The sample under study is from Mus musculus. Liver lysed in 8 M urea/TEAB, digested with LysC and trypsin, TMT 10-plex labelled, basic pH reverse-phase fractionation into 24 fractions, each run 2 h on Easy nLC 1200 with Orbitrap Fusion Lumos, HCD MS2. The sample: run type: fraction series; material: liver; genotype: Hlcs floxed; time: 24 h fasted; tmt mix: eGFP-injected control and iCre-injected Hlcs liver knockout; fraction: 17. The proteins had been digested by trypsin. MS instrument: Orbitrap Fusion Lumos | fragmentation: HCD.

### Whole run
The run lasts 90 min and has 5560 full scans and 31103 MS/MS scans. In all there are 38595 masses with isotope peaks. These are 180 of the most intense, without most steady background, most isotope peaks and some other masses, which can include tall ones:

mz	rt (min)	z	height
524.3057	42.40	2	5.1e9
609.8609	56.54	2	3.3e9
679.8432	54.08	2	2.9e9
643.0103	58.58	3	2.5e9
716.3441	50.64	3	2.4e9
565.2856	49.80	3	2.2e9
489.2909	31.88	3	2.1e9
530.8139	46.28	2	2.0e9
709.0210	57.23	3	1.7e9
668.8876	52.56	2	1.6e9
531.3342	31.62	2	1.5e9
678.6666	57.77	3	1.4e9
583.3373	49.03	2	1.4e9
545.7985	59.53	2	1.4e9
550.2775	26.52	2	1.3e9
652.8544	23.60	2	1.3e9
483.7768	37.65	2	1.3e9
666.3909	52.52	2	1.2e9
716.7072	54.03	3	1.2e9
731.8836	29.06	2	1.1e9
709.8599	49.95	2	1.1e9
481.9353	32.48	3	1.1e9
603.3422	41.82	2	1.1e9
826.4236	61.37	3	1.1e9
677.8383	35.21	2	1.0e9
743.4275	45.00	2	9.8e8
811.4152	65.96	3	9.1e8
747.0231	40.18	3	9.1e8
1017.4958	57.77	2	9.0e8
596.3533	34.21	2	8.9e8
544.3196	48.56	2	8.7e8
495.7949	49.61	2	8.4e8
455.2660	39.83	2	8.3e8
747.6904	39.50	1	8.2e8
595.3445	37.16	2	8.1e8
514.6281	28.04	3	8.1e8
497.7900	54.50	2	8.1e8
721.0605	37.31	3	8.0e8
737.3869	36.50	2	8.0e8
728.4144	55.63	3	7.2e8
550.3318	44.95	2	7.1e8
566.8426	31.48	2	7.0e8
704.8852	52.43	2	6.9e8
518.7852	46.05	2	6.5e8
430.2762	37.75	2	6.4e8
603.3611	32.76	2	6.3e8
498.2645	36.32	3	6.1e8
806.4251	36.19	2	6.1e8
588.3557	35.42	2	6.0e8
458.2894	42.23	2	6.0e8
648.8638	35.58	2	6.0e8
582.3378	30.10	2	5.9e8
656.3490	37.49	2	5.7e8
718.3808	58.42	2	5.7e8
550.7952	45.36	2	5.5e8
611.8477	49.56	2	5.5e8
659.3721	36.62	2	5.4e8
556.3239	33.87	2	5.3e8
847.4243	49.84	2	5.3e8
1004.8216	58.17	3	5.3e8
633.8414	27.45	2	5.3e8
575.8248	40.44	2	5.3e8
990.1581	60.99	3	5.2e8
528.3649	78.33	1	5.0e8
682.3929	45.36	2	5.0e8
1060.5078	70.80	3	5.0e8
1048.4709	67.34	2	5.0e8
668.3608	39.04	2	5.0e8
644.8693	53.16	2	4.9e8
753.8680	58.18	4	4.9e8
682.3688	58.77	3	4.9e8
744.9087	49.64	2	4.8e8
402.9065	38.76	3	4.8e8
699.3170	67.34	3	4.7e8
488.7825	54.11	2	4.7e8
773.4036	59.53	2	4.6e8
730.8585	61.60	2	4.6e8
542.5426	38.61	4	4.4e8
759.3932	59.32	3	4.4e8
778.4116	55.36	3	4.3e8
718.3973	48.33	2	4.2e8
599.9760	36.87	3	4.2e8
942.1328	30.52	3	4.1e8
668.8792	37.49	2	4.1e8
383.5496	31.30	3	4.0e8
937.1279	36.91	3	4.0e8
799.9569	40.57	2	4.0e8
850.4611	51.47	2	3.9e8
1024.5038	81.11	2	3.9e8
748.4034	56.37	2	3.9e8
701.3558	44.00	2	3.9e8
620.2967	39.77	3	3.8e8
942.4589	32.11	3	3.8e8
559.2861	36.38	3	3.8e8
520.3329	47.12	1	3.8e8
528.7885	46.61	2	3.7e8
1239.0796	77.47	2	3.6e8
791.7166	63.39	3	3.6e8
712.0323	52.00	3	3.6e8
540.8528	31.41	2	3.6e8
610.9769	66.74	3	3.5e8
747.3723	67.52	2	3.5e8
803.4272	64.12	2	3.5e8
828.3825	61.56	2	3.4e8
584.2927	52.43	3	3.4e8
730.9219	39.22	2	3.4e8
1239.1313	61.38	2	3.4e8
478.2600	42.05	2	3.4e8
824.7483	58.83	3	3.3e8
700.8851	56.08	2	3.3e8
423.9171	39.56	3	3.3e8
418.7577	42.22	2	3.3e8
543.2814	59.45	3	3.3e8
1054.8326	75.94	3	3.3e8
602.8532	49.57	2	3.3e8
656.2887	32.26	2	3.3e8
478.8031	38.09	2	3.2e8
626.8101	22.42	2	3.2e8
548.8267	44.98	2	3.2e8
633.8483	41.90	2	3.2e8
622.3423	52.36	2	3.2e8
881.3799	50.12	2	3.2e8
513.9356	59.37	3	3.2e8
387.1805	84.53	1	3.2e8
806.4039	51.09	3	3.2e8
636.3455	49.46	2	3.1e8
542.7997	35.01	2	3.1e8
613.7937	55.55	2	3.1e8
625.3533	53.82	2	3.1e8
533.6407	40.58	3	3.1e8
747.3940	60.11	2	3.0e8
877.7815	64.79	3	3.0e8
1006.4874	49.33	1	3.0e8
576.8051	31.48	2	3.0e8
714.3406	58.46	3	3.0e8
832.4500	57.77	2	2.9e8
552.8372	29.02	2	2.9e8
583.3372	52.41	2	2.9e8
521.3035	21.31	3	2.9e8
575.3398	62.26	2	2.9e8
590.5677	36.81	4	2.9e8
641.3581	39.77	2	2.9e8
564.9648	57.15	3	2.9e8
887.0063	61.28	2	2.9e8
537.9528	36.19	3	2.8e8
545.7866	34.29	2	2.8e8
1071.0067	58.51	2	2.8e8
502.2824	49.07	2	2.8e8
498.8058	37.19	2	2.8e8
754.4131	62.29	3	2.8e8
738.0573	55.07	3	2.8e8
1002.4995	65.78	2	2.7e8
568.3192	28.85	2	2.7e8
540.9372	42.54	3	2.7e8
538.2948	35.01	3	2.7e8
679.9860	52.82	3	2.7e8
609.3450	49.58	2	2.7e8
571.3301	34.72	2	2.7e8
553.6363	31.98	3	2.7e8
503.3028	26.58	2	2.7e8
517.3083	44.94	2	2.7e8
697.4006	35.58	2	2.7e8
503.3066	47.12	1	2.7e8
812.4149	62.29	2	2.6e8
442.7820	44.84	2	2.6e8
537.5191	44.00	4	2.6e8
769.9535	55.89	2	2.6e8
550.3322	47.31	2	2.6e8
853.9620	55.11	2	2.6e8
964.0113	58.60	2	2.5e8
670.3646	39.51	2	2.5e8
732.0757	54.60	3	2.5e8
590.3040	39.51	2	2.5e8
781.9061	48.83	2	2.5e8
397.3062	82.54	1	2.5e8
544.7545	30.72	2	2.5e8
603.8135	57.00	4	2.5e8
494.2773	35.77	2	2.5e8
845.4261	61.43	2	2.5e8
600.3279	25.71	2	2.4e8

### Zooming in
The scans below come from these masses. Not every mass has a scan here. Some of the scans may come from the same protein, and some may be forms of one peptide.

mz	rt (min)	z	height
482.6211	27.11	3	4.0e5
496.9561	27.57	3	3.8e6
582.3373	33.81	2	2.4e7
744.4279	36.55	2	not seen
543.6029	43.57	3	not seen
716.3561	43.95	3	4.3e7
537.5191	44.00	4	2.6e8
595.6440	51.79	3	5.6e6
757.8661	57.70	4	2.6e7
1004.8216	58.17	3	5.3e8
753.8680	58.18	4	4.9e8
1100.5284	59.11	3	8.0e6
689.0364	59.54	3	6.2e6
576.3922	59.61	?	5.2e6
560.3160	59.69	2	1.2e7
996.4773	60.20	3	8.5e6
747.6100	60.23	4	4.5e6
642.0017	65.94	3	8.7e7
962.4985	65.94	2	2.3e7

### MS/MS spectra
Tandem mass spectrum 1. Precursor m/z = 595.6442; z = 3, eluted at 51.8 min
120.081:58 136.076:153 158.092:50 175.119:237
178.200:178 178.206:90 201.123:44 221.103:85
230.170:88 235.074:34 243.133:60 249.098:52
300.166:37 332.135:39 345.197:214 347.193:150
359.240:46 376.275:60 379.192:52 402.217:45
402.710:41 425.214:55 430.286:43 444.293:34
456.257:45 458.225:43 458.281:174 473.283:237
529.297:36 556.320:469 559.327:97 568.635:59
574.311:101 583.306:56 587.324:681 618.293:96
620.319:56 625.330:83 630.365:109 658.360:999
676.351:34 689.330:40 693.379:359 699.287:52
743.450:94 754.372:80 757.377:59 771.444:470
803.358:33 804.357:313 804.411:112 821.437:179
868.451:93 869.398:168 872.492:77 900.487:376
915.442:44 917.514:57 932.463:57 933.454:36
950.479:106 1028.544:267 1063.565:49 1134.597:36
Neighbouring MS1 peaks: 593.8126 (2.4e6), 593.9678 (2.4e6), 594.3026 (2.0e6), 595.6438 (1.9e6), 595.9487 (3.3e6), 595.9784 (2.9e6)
Call: (+229.16)-DLEALEQHM(+15.99)NALR 99%
From: Apolipoprotein L 9b (Apol9b, Q8C7I4)
Peak annotations: 158.092 is y1-NH3, 175.119 is y1, 230.170 is cleaved tag, 243.133 is internal LE, 345.197 is b1, 347.193 is y6-CH4SO^2, 359.240 is y3, 379.192 is y6^2, 430.286 is a2, 456.257 is y4-NH3, 458.281 is b2, 473.283 is y4, 556.320 is y5-CH4SO, 559.327 is a3, 574.311 is p-CH4SO^3, 583.306 is b8^2, 587.324 is b3, 620.319 is y5, 630.365 is a4, 658.360 is b4, 693.379 is y6-CH4SO, 743.450 is a5, 757.377 is y6, 771.444 is b5, 821.437 is y7-CH4SO, 872.492 is a6, 900.487 is b6, 950.479 is y8-CH4SO, 1028.544 is b7, 1063.565 is y9-CH4SO, 1134.597 is y10-CH4SO

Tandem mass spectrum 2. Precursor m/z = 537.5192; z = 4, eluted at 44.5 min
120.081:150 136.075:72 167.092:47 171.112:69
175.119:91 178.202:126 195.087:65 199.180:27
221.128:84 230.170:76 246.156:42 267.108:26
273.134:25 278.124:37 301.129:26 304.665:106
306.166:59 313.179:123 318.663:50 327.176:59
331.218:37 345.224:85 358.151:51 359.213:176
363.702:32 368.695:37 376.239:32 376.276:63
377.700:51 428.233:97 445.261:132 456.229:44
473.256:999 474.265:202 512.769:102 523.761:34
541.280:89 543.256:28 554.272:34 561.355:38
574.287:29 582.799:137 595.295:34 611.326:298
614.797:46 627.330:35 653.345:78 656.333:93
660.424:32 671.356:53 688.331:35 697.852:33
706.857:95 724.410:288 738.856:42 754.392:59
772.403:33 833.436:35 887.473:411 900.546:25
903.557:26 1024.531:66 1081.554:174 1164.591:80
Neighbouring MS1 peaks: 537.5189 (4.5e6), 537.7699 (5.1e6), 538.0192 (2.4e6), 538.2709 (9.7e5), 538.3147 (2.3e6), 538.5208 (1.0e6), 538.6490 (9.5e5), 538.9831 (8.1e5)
Call: (+229.16)-ENPTTFM(+15.99)GHYLHEVAR 99%
From: Albumin (Alb, P07724)
Peak annotations: 120.081 is immonium F, 136.075 is immonium Y, 167.092 is internal GH-CO, 171.112 is internal VA, 175.119 is y1, 195.087 is internal GH, 230.170 is cleaved tag, 246.156 is y2, 267.108 is internal HE, 273.134 is internal HY-CO, 301.129 is internal HY, 306.166 is y5^2, 331.218 is a1, 345.224 is y3, 358.151 is internal GHY, 359.213 is b1, 445.261 is a2, 456.229 is b2-NH3, 473.256 is b2, 474.265 is y4, 512.769 is y8^2, 541.280 is y9^2, 543.256 is internal YLHE, 582.799 is y10-CH4SO^2, 611.326 is y5, 614.797 is y10^2, 653.345 is b4-H2O, 656.333 is y11-CH4SO^2, 671.356 is b4, 688.331 is y11^2, 706.857 is y12-CH4SO^2, 724.410 is y6, 738.856 is y12^2, 754.392 is b5-H2O, 772.403 is b5, 887.473 is y7, 1024.531 is y8, 1081.554 is y9, 1164.591 is y10-CH4SO

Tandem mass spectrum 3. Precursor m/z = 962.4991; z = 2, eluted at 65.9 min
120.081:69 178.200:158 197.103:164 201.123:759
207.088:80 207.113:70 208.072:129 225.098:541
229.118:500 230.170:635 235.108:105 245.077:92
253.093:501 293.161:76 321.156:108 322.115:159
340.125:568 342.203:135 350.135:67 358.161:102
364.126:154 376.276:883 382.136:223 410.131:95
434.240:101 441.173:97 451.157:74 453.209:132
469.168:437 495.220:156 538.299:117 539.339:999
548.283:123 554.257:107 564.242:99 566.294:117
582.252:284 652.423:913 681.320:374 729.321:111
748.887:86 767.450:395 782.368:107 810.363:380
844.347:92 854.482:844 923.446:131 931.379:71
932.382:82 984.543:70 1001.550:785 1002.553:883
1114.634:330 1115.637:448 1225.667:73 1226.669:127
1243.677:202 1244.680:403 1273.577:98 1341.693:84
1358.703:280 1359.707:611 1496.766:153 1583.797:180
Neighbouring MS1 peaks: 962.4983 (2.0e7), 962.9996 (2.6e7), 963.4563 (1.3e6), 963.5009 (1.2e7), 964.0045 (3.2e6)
Call: DLISHDELFSDIYK(+229.16) 99%
From: Translationally-controlled tumor protein (Tpt1, P63028)
Peak annotations: 120.081 is immonium F, 197.103 is internal SH-CO, 201.123 is a2, 207.088 is internal SH-H2O, 207.113 is internal FS-CO, 225.098 is internal SH, 229.118 is b2, 230.170 is cleaved tag, 235.108 is internal FS, 245.077 is internal DE, 253.093 is internal HD, 322.115 is internal SHD-H2O, 340.125 is internal SHD, 342.203 is b3, 350.135 is internal FSD, 358.161 is internal DEL, 364.126 is internal HDE-H2O, 376.276 is y1, 382.136 is internal HDE, 453.209 is internal ISHD, 469.168 is internal SHDE, 495.220 is internal HDEL, 538.299 is a5, 539.339 is y2, 548.283 is b5-H2O, 566.294 is b5, 652.423 is y3, 681.320 is b6, 767.450 is y4, 782.368 is a7, 810.363 is b7, 854.482 is y5, 923.446 is b8, 1001.550 is y6, 1002.553 is y6 M+1, 1114.634 is y7, 1115.637 is y7 M+1, 1225.667 is y8-H2O, 1243.677 is y8, 1358.703 is y9

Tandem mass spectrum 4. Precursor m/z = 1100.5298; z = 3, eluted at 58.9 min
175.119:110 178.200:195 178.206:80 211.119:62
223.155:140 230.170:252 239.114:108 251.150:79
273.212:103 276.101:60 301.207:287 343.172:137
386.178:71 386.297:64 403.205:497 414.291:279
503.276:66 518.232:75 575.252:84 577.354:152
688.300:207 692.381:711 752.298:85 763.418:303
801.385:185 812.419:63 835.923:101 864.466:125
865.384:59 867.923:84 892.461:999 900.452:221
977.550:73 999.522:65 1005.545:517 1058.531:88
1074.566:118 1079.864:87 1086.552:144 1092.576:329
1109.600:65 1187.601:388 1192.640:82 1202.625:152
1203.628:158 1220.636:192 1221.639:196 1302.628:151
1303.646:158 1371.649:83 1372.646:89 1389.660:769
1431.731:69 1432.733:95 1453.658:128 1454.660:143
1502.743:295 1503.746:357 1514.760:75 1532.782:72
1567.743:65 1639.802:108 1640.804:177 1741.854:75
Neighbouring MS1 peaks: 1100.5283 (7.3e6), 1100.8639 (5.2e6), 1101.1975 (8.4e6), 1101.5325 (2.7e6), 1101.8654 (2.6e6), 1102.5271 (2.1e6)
Call: (+229.16)-ALYDAELSQM(+15.99)QTHISDTSVVLSM(+15.99)DNNR 99%
From: Keratin, type II cytoskeletal 6A (KRT6A, P02538, Homo sapiens) (or a close relative), a common contaminant
Peak annotations: 175.119 is y1, 211.119 is internal TH-CO, 223.155 is internal HI-CO, 230.170 is cleaved tag, 239.114 is internal TH, 251.150 is internal HI, 273.212 is a1, 276.101 is internal QM(+15.99), 301.207 is b1, 386.178 is y3-NH3, 386.297 is a2, 403.205 is y3, 414.291 is b2, 518.232 is y4, 577.354 is b3, 688.300 is y6-CH4SO, 692.381 is b4, 752.298 is y6, 763.418 is b5, 801.385 is y7-CH4SO, 864.466 is a6, 865.384 is y7, 892.461 is b6, 900.452 is y8-CH4SO, 977.550 is a7, 999.522 is y9-CH4SO, 1005.545 is b7, 1074.566 is b8-H2O, 1086.552 is y10-CH4SO, 1092.576 is b8, 1187.601 is y11-CH4SO, 1192.640 is a9, 1202.625 is b9-H2O, 1203.628 is b9-H2O M+1, 1220.636 is b9, 1221.639 is b9 M+1, 1302.628 is y12-CH4SO, 1389.660 is y13-CH4SO, 1431.731 is b11-CH4SO, 1432.733 is b11-CH4SO M+1, 1453.658 is y13, 1454.660 is y13 M+1, 1502.743 is y14-CH4SO, 1503.746 is y14-CH4SO M+1, 1532.782 is b12-CH4SO, 1639.802 is y15-CH4SO, 1640.804 is y15-CH4SO M+1

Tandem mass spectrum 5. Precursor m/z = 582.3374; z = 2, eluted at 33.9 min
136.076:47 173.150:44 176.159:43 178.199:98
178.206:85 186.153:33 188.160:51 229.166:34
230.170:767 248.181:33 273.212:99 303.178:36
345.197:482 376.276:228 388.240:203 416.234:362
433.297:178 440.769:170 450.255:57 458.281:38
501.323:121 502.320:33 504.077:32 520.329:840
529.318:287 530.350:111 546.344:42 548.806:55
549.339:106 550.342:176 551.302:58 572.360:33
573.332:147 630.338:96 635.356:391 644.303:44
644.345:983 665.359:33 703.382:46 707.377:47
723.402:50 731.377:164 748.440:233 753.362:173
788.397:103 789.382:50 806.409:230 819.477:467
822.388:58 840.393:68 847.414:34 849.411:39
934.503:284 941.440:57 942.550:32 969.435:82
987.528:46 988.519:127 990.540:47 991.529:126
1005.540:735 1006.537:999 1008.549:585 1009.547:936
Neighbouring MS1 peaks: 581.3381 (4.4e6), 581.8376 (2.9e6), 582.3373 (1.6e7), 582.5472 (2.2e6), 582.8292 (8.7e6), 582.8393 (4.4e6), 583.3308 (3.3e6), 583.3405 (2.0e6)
Call: (+229.16)-DALDSGK(+229.16) 99%
From: Tyrosine aminotransferase (Tat, Q8QZR1)
Peak annotations: 230.170 is cleaved tag, 345.197 is b1, 376.276 is y1, 388.240 is a2, 416.234 is b2, 433.297 is y2, 501.323 is a3, 502.320 is y3-H2O, 520.329 is y3, 529.318 is b3, 573.332 is p-H2O^2, 635.356 is y4, 644.345 is b4, 703.382 is a5, 731.377 is b5, 748.440 is y5, 788.397 is b6, 819.477 is y6

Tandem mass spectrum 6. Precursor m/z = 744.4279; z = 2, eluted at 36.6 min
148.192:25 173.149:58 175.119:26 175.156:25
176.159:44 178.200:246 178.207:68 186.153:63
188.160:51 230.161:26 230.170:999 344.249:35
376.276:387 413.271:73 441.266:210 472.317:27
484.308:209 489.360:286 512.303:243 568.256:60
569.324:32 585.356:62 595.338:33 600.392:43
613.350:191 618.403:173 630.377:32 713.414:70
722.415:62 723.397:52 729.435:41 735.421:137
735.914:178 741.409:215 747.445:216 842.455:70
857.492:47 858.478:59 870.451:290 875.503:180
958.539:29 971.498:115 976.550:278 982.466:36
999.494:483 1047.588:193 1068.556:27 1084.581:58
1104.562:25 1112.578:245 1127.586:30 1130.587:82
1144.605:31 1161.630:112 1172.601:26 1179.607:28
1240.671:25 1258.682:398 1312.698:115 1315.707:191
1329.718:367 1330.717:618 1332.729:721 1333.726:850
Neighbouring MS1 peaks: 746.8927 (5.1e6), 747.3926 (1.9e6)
Call: (+229.16)-PNATQEELK(+229.16) 99%
From: DnaJ homolog subfamily A member 1 (Dnaja1, P63037)
Peak annotations: 230.170 is cleaved tag, 376.276 is y1, 413.271 is a2, 441.266 is b2, 484.308 is a3, 489.360 is y2, 512.303 is b3, 585.356 is a4, 595.338 is b4-H2O, 600.392 is y3-H2O, 613.350 is b4, 618.403 is y3, 713.414 is a5, 723.397 is b5-H2O, 729.435 is y4-H2O, 735.421 is p-H2O^2, 735.914 is p-NH3^2, 741.409 is b5, 747.445 is y4, 842.455 is a6, 857.492 is y5-H2O, 858.478 is y5-NH3, 870.451 is b6, 875.503 is y5, 958.539 is y6-H2O, 971.498 is a7, 976.550 is y6, 982.466 is b7-NH3, 999.494 is b7, 1047.588 is y7, 1084.581 is a8, 1112.578 is b8, 1144.605 is y8-NH3, 1161.630 is y8

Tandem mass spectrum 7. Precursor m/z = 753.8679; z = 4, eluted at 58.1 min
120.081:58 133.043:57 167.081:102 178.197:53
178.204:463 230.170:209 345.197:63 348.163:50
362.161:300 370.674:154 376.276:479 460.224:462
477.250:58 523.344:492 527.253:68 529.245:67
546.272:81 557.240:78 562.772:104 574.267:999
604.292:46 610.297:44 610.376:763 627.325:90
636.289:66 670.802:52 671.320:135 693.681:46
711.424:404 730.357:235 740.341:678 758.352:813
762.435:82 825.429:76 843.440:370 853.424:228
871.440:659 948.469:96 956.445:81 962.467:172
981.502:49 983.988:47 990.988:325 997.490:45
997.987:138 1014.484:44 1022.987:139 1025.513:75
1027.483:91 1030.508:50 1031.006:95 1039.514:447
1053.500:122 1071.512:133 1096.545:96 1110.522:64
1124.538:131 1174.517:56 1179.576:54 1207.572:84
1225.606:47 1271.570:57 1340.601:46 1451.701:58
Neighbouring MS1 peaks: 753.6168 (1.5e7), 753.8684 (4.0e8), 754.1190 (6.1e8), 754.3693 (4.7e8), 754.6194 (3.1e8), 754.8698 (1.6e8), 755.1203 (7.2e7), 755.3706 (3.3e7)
Call: (+229.16)-DDNPSLPPFERPEAEAM(+15.99)C(+57.02)TSFK(+229.16) 99%
From: Albumin (Alb, P07724)
Peak annotations: 120.081 is immonium F, 133.043 is immonium C(cam), 230.170 is cleaved tag, 345.197 is b1, 376.276 is y1, 460.224 is b2, 523.344 is y2, 546.272 is a3, 557.240 is b3-NH3, 574.267 is b3, 610.376 is y3, 627.325 is internal PPFER, 671.320 is b4, 711.424 is y4, 730.357 is a5, 740.341 is b5-H2O, 758.352 is b5, 843.440 is a6, 853.424 is b6-H2O, 871.440 is b6, 962.467 is b15^2, 990.988 is y15-CH4SO^2, 997.987 is b16^2, 1022.987 is y15^2, 1071.512 is b17^2, 1225.606 is y9-CH4SO, 1451.701 is y11-CH4SO

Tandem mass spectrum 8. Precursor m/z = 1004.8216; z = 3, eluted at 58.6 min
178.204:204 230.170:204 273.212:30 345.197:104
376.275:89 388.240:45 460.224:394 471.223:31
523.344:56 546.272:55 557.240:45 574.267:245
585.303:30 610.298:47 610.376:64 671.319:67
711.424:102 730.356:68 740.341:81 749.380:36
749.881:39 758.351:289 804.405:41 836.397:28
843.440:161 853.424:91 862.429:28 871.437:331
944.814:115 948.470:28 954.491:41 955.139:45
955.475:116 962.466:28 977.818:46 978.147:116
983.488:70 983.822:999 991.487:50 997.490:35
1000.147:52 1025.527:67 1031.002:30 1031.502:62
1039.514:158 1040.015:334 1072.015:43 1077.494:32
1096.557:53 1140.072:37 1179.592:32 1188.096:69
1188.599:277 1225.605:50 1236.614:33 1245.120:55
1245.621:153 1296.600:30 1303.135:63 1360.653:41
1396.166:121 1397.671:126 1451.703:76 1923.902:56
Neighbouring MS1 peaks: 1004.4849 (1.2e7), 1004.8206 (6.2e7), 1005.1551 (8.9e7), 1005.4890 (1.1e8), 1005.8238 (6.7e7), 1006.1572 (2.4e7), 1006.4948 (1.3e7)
Same neutral mass as scan 7, at another charge and at about the same time. Recurring here: that scan's b4, b5, b6, b15^2, y1, y2, y3 and y4.
Call: (+229.16)-DDNPSLPPFERPEAEAM(+15.99)C(+57.02)TSFK(+229.16) 99%
From: Albumin (Alb, P07724)
Peak annotations: 230.170 is cleaved tag, 345.197 is b1, 376.275 is y1, 460.224 is b2, 471.223 is internal PPFE, 523.344 is y2, 546.272 is a3, 557.240 is b3-NH3, 574.267 is b3, 610.376 is y3, 671.319 is b4, 711.424 is y4, 730.356 is a5, 740.341 is b5-H2O, 749.380 is b11^2, 749.881 is b11^2 M+1, 758.351 is b5, 804.405 is y12-CH4SO^2, 836.397 is y12^2, 843.440 is a6, 853.424 is b6-H2O, 862.429 is b13^2, 871.437 is b6, 954.491 is y6-CH4SO, 962.466 is b15^2, 983.488 is p-CH4SO^3, 1025.527 is y7-CH4SO, 1225.605 is y9-CH4SO, 1451.703 is y11-CH4SO

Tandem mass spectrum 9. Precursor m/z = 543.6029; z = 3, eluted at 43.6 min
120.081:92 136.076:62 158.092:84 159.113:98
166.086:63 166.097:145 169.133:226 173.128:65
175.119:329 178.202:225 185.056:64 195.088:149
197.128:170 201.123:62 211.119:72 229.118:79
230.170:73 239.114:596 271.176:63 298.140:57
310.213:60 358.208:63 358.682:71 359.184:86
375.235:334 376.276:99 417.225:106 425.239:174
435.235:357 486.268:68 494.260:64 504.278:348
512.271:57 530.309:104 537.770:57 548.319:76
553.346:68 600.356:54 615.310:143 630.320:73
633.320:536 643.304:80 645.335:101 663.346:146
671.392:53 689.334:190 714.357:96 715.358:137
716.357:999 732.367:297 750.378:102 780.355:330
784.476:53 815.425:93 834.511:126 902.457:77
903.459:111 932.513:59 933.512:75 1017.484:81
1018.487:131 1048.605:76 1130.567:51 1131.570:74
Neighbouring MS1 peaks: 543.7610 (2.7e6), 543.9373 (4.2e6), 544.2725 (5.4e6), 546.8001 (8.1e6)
Call: HTPVLDSVM(+15.99)EESLR 99%
From: 7-alpha-hydroxycholest-4-en-3-one 12-alpha-hydroxylase (Cyp8b1, O88962)
Peak annotations: 158.092 is y1-NH3, 169.133 is internal PV-CO, 173.128 is internal SL-CO, 175.119 is y1, 197.128 is internal PV, 201.123 is internal SL, 211.119 is a2, 229.118 is internal LD, 239.114 is b2, 271.176 is y2-NH3, 310.213 is internal PVL, 358.208 is y3-NH3, 375.235 is y3, 417.225 is b4-H2O, 425.239 is internal PVLD, 435.235 is b4, 486.268 is y4-H2O, 504.278 is y4, 512.271 is internal PVLDS, 530.309 is b5-H2O, 548.319 is b5, 615.310 is y5-H2O, 633.320 is y5, 645.335 is b6-H2O, 663.346 is b6, 716.357 is y6-CH4SO, 732.367 is b7-H2O, 750.378 is b7, 780.355 is y6, 815.425 is y7-CH4SO, 902.457 is y8-CH4SO, 1017.484 is y9-CH4SO, 1130.567 is y10-CH4SO

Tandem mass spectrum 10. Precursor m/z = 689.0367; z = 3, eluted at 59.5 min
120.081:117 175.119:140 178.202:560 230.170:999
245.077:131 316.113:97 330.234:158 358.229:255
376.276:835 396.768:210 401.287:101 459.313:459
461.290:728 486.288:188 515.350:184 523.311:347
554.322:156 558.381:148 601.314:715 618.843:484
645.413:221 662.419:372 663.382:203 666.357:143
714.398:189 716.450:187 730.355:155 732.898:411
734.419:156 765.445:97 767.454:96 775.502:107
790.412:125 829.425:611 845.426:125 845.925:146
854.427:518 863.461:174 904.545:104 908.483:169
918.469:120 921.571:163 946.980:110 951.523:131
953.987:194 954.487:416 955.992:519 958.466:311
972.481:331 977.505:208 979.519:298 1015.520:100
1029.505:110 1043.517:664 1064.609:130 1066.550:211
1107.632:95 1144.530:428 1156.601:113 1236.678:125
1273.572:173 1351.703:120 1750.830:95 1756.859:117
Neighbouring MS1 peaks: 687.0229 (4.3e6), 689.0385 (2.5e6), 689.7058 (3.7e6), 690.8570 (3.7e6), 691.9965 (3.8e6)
Call: (+229.16)-QQDLDEADELFRK(+229.16) 99%
From: 7-alpha-hydroxycholest-4-en-3-one 12-alpha-hydroxylase (Cyp8b1, O88962)
Peak annotations: 120.081 is immonium F, 230.170 is cleaved tag, 245.077 is internal DE, 316.113 is internal DEA, 330.234 is a1, 358.229 is b1, 376.276 is y1, 396.768 is y4^2, 461.290 is y5^2, 486.288 is b2, 515.350 is y2-NH3, 554.322 is y7^2, 601.314 is b3, 618.843 is y8^2, 662.419 is y3-NH3, 714.398 is b4, 732.898 is y10^2, 775.502 is y4-NH3, 790.412 is y11^2, 829.425 is b5, 845.925 is y12-NH3^2, 904.545 is y5-NH3, 921.571 is y5, 958.466 is b6, 1029.505 is b7, 1107.632 is y7, 1144.530 is b8, 1236.678 is y8, 1273.572 is b9, 1351.703 is y9

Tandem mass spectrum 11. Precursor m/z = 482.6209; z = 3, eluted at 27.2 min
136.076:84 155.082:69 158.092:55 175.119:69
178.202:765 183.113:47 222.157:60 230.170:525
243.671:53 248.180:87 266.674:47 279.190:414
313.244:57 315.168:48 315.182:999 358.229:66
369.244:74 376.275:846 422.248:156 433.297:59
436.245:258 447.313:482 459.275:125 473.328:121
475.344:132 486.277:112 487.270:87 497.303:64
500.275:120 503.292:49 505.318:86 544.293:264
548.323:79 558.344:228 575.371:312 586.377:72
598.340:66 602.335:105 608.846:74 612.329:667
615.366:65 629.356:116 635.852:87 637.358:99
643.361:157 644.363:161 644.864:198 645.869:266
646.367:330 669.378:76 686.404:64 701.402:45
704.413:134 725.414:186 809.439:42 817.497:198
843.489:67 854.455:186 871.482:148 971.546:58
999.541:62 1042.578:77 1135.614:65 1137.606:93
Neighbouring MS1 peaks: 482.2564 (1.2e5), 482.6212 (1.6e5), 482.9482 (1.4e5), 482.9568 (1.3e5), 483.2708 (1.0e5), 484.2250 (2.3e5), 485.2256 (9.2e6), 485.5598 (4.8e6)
Call: (+229.16)-RQDLEQAK(+229.16) 99%
From: Coiled-coil and C2 domain-containing protein 1B (Cc2d1b, Q8BRN9)
Peak annotations: 230.170 is cleaved tag, 315.182 is b3^2, 376.275 is y1, 436.245 is b5^2, 447.313 is y2, 497.303 is b2-NH3, 500.275 is b6^2, 558.344 is y3-NH3, 575.371 is y3, 612.329 is b3-NH3, 629.356 is b3, 686.404 is y4-H2O, 704.413 is y4, 725.414 is b4-NH3, 817.497 is y5, 843.489 is a5, 854.455 is b5-NH3, 871.482 is b5, 971.546 is a6, 999.541 is b6, 1042.578 is y7-H2O

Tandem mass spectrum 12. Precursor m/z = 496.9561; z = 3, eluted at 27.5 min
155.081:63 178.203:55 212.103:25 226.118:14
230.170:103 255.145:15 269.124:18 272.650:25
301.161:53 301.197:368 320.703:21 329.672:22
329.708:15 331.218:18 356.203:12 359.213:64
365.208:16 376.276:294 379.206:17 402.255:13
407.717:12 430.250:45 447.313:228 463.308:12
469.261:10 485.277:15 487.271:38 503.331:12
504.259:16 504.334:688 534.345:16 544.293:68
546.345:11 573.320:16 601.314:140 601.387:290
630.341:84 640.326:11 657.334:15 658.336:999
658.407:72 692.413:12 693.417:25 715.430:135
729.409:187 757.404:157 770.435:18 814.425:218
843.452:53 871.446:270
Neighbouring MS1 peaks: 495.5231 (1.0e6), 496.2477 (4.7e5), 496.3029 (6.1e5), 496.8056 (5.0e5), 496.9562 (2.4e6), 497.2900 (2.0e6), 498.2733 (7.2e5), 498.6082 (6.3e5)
Call: (+229.16)-EQNRQDIK(+229.16) 65%
From: Beta-adducin (Add2, Q9QYB8), if the peptide is right
Peak annotations: 230.170 is cleaved tag, 331.218 is a1, 359.213 is b1, 376.276 is y1, 469.261 is b2-H2O, 487.271 is b2, 573.320 is a3, 601.314 is b3

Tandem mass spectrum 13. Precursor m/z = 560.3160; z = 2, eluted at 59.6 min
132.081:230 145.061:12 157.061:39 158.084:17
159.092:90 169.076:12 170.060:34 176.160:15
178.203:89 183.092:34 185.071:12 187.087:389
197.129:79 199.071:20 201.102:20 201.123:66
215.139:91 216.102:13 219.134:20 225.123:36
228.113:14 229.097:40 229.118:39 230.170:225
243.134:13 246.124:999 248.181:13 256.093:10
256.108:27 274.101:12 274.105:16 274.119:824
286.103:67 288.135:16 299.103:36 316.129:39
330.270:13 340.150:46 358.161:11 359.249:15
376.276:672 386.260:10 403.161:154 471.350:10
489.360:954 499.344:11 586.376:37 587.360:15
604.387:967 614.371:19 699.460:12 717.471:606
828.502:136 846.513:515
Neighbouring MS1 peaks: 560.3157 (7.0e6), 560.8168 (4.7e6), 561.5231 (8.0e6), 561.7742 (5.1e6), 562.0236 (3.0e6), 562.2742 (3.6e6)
Call: SWEIDLK(+229.16) 99%
From: Tyrosine aminotransferase (Tat, Q8QZR1)
Peak annotations: 159.092 is immonium W, 201.123 is internal ID-CO, 215.139 is internal EI-CO, 225.123 is internal EI-H2O, 229.118 is internal ID, 230.170 is cleaved tag, 243.134 is internal EI, 246.124 is a2, 256.108 is b2-H2O, 274.119 is b2, 288.135 is internal WE-CO, 316.129 is internal WE, 340.150 is internal EID-H2O, 358.161 is internal EID, 359.249 is y1-NH3, 376.276 is y1, 403.161 is b3, 471.350 is y2-H2O, 489.360 is y2, 586.376 is y3-H2O, 587.360 is y3-NH3, 604.387 is y3, 699.460 is y4-H2O, 717.471 is y4, 828.502 is y5-H2O, 846.513 is y5

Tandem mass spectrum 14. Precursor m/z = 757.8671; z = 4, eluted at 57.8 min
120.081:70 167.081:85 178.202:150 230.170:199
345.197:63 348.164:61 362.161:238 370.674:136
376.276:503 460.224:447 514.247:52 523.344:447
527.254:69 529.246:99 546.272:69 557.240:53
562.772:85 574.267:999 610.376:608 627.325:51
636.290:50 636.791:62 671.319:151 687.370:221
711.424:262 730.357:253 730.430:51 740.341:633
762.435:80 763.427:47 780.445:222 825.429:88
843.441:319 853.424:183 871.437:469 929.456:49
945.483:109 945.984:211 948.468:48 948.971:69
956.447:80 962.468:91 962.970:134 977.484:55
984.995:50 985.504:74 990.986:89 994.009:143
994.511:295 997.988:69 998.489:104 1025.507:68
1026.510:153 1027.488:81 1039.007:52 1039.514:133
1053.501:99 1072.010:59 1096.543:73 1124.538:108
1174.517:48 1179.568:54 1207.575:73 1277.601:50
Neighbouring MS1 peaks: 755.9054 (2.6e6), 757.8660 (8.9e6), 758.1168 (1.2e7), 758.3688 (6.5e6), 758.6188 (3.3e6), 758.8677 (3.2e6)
Call: (+229.16)-DDNPSLP(+15.99)PFERPEAEAM(+15.99)C(+57.02)TSFK(+229.16) 10%; or (+229.16)-DDNPSLPP(+15.99)FERPEAEAM(+15.99)C(+57.02)TSFK(+229.16) 10%; or (+229.16)-DDNPSLPPFERP(+15.99)EAEAM(+15.99)C(+57.02)TSFK(+229.16) 10%
The site of the modification is ambiguous.
From: Albumin (Alb, P07724), if the peptide is right
Peak annotations for the first candidate: 120.081 is immonium F, 230.170 is cleaved tag, 345.197 is b1, 376.276 is y1, 460.224 is b2, 523.344 is y2, 546.272 is a3, 557.240 is b3-NH3, 574.267 is b3, 610.376 is y3, 627.325 is internal PFERP, 636.791 is y9-NH3^2, 671.319 is b4, 711.424 is y4, 740.341 is b5-H2O, 843.441 is a6, 853.424 is b6-H2O, 871.437 is b6, 1179.568 is y18^2

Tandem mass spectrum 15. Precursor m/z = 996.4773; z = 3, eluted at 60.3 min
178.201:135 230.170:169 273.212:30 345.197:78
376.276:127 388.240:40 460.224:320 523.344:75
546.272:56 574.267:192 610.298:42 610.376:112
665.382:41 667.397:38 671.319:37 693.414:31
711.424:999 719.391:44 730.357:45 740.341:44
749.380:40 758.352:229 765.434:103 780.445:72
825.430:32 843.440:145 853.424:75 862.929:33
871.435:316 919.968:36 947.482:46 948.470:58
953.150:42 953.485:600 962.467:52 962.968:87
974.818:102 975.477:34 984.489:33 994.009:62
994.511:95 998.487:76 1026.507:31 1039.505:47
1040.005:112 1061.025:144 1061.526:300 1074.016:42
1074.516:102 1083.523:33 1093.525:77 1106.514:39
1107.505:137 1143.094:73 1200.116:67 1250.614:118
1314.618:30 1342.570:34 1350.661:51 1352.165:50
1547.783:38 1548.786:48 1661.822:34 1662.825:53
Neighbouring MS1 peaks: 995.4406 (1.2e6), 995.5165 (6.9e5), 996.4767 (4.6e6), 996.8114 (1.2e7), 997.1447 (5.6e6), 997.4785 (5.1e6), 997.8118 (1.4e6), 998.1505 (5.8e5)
Against scan 7, this peptide measures about 25.03 Da lighter. Recurring here: that scan's b4, b5, b6, b15^2, y1, y2, y3 and y4.
Call: (+229.16)-DDNPSLPPFERPEAEAMC(+47.98)TSFK(+229.16) 85%
From: Albumin (Alb, P07724)
Peak annotations: 230.170 is cleaved tag, 345.197 is b1, 376.276 is y1, 460.224 is b2, 523.344 is y2, 546.272 is a3, 574.267 is b3, 610.376 is y3, 671.319 is b4, 693.414 is y4-H2O, 711.424 is y4, 730.357 is a5, 740.341 is b5-H2O, 749.380 is b11^2, 758.352 is b5, 843.440 is a6, 853.424 is b6-H2O, 871.435 is b6, 962.467 is b15^2, 962.968 is b15^2 M+1

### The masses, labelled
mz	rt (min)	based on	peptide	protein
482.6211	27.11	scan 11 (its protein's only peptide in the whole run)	(+229.16)-RQDLEQAK(+229.16)	Cc2d1b (rests on one peptide)
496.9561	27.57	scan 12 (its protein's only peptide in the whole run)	(+229.16)-EQNRQDIK(+229.16) (uncertain)	Add2, if the peptide is right (rests on one peptide)
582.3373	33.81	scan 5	(+229.16)-DALDSGK(+229.16)	Tat
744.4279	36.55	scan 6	(+229.16)-PNATQEELK(+229.16)	Dnaja1
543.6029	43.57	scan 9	HTPVLDSVM(+15.99)EESLR	Cyp8b1
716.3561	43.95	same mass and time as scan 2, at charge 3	(+229.16)-ENPTTFM(+15.99)GHYLHEVAR	Alb
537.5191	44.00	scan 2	(+229.16)-ENPTTFM(+15.99)GHYLHEVAR	Alb
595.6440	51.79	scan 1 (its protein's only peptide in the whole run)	(+229.16)-DLEALEQHM(+15.99)NALR	Apol9b (rests on one peptide)
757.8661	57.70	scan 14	(+229.16)-DDNPSLP(+15.99)PFERPEAEAM(+15.99)C(+57.02)TSFK(+229.16) (only a guess)	Alb, if the peptide is right
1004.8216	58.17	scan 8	(+229.16)-DDNPSLPPFERPEAEAM(+15.99)C(+57.02)TSFK(+229.16)	Alb
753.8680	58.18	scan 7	(+229.16)-DDNPSLPPFERPEAEAM(+15.99)C(+57.02)TSFK(+229.16)	Alb
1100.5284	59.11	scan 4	(+229.16)-ALYDAELSQM(+15.99)QTHISDTSVVLSM(+15.99)DNNR	KRT6A of Homo sapiens (or a close relative), a contaminant
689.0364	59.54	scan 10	(+229.16)-QQDLDEADELFRK(+229.16)	Cyp8b1
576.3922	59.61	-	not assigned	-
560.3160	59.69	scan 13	SWEIDLK(+229.16)	Tat
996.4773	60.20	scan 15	(+229.16)-DDNPSLPPFERPEAEAMC(+47.98)TSFK(+229.16)	Alb
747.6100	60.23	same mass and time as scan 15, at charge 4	(+229.16)-DDNPSLPPFERPEAEAMC(+47.98)TSFK(+229.16)	Alb
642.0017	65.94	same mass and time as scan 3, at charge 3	DLISHDELFSDIYK(+229.16)	Tpt1
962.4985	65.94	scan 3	DLISHDELFSDIYK(+229.16)	Tpt1

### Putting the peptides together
- Scans 2, 7, 8 and 15: 2 peptides of Albumin (Alb, P07724). These scans cover residues 131-168 of its 608 residues. Scan 14 may belong here too.
- Scans 5 and 13: 2 peptides of Tyrosine aminotransferase (Tat, Q8QZR1). These scans cover residues 99-105 and 193-199 of its 454 residues.
- Scans 9 and 10: 2 peptides of 7-alpha-hydroxycholest-4-en-3-one 12-alpha-hydroxylase (Cyp8b1, O88962). These scans cover residues 192-204 and 335-348 of its 500 residues.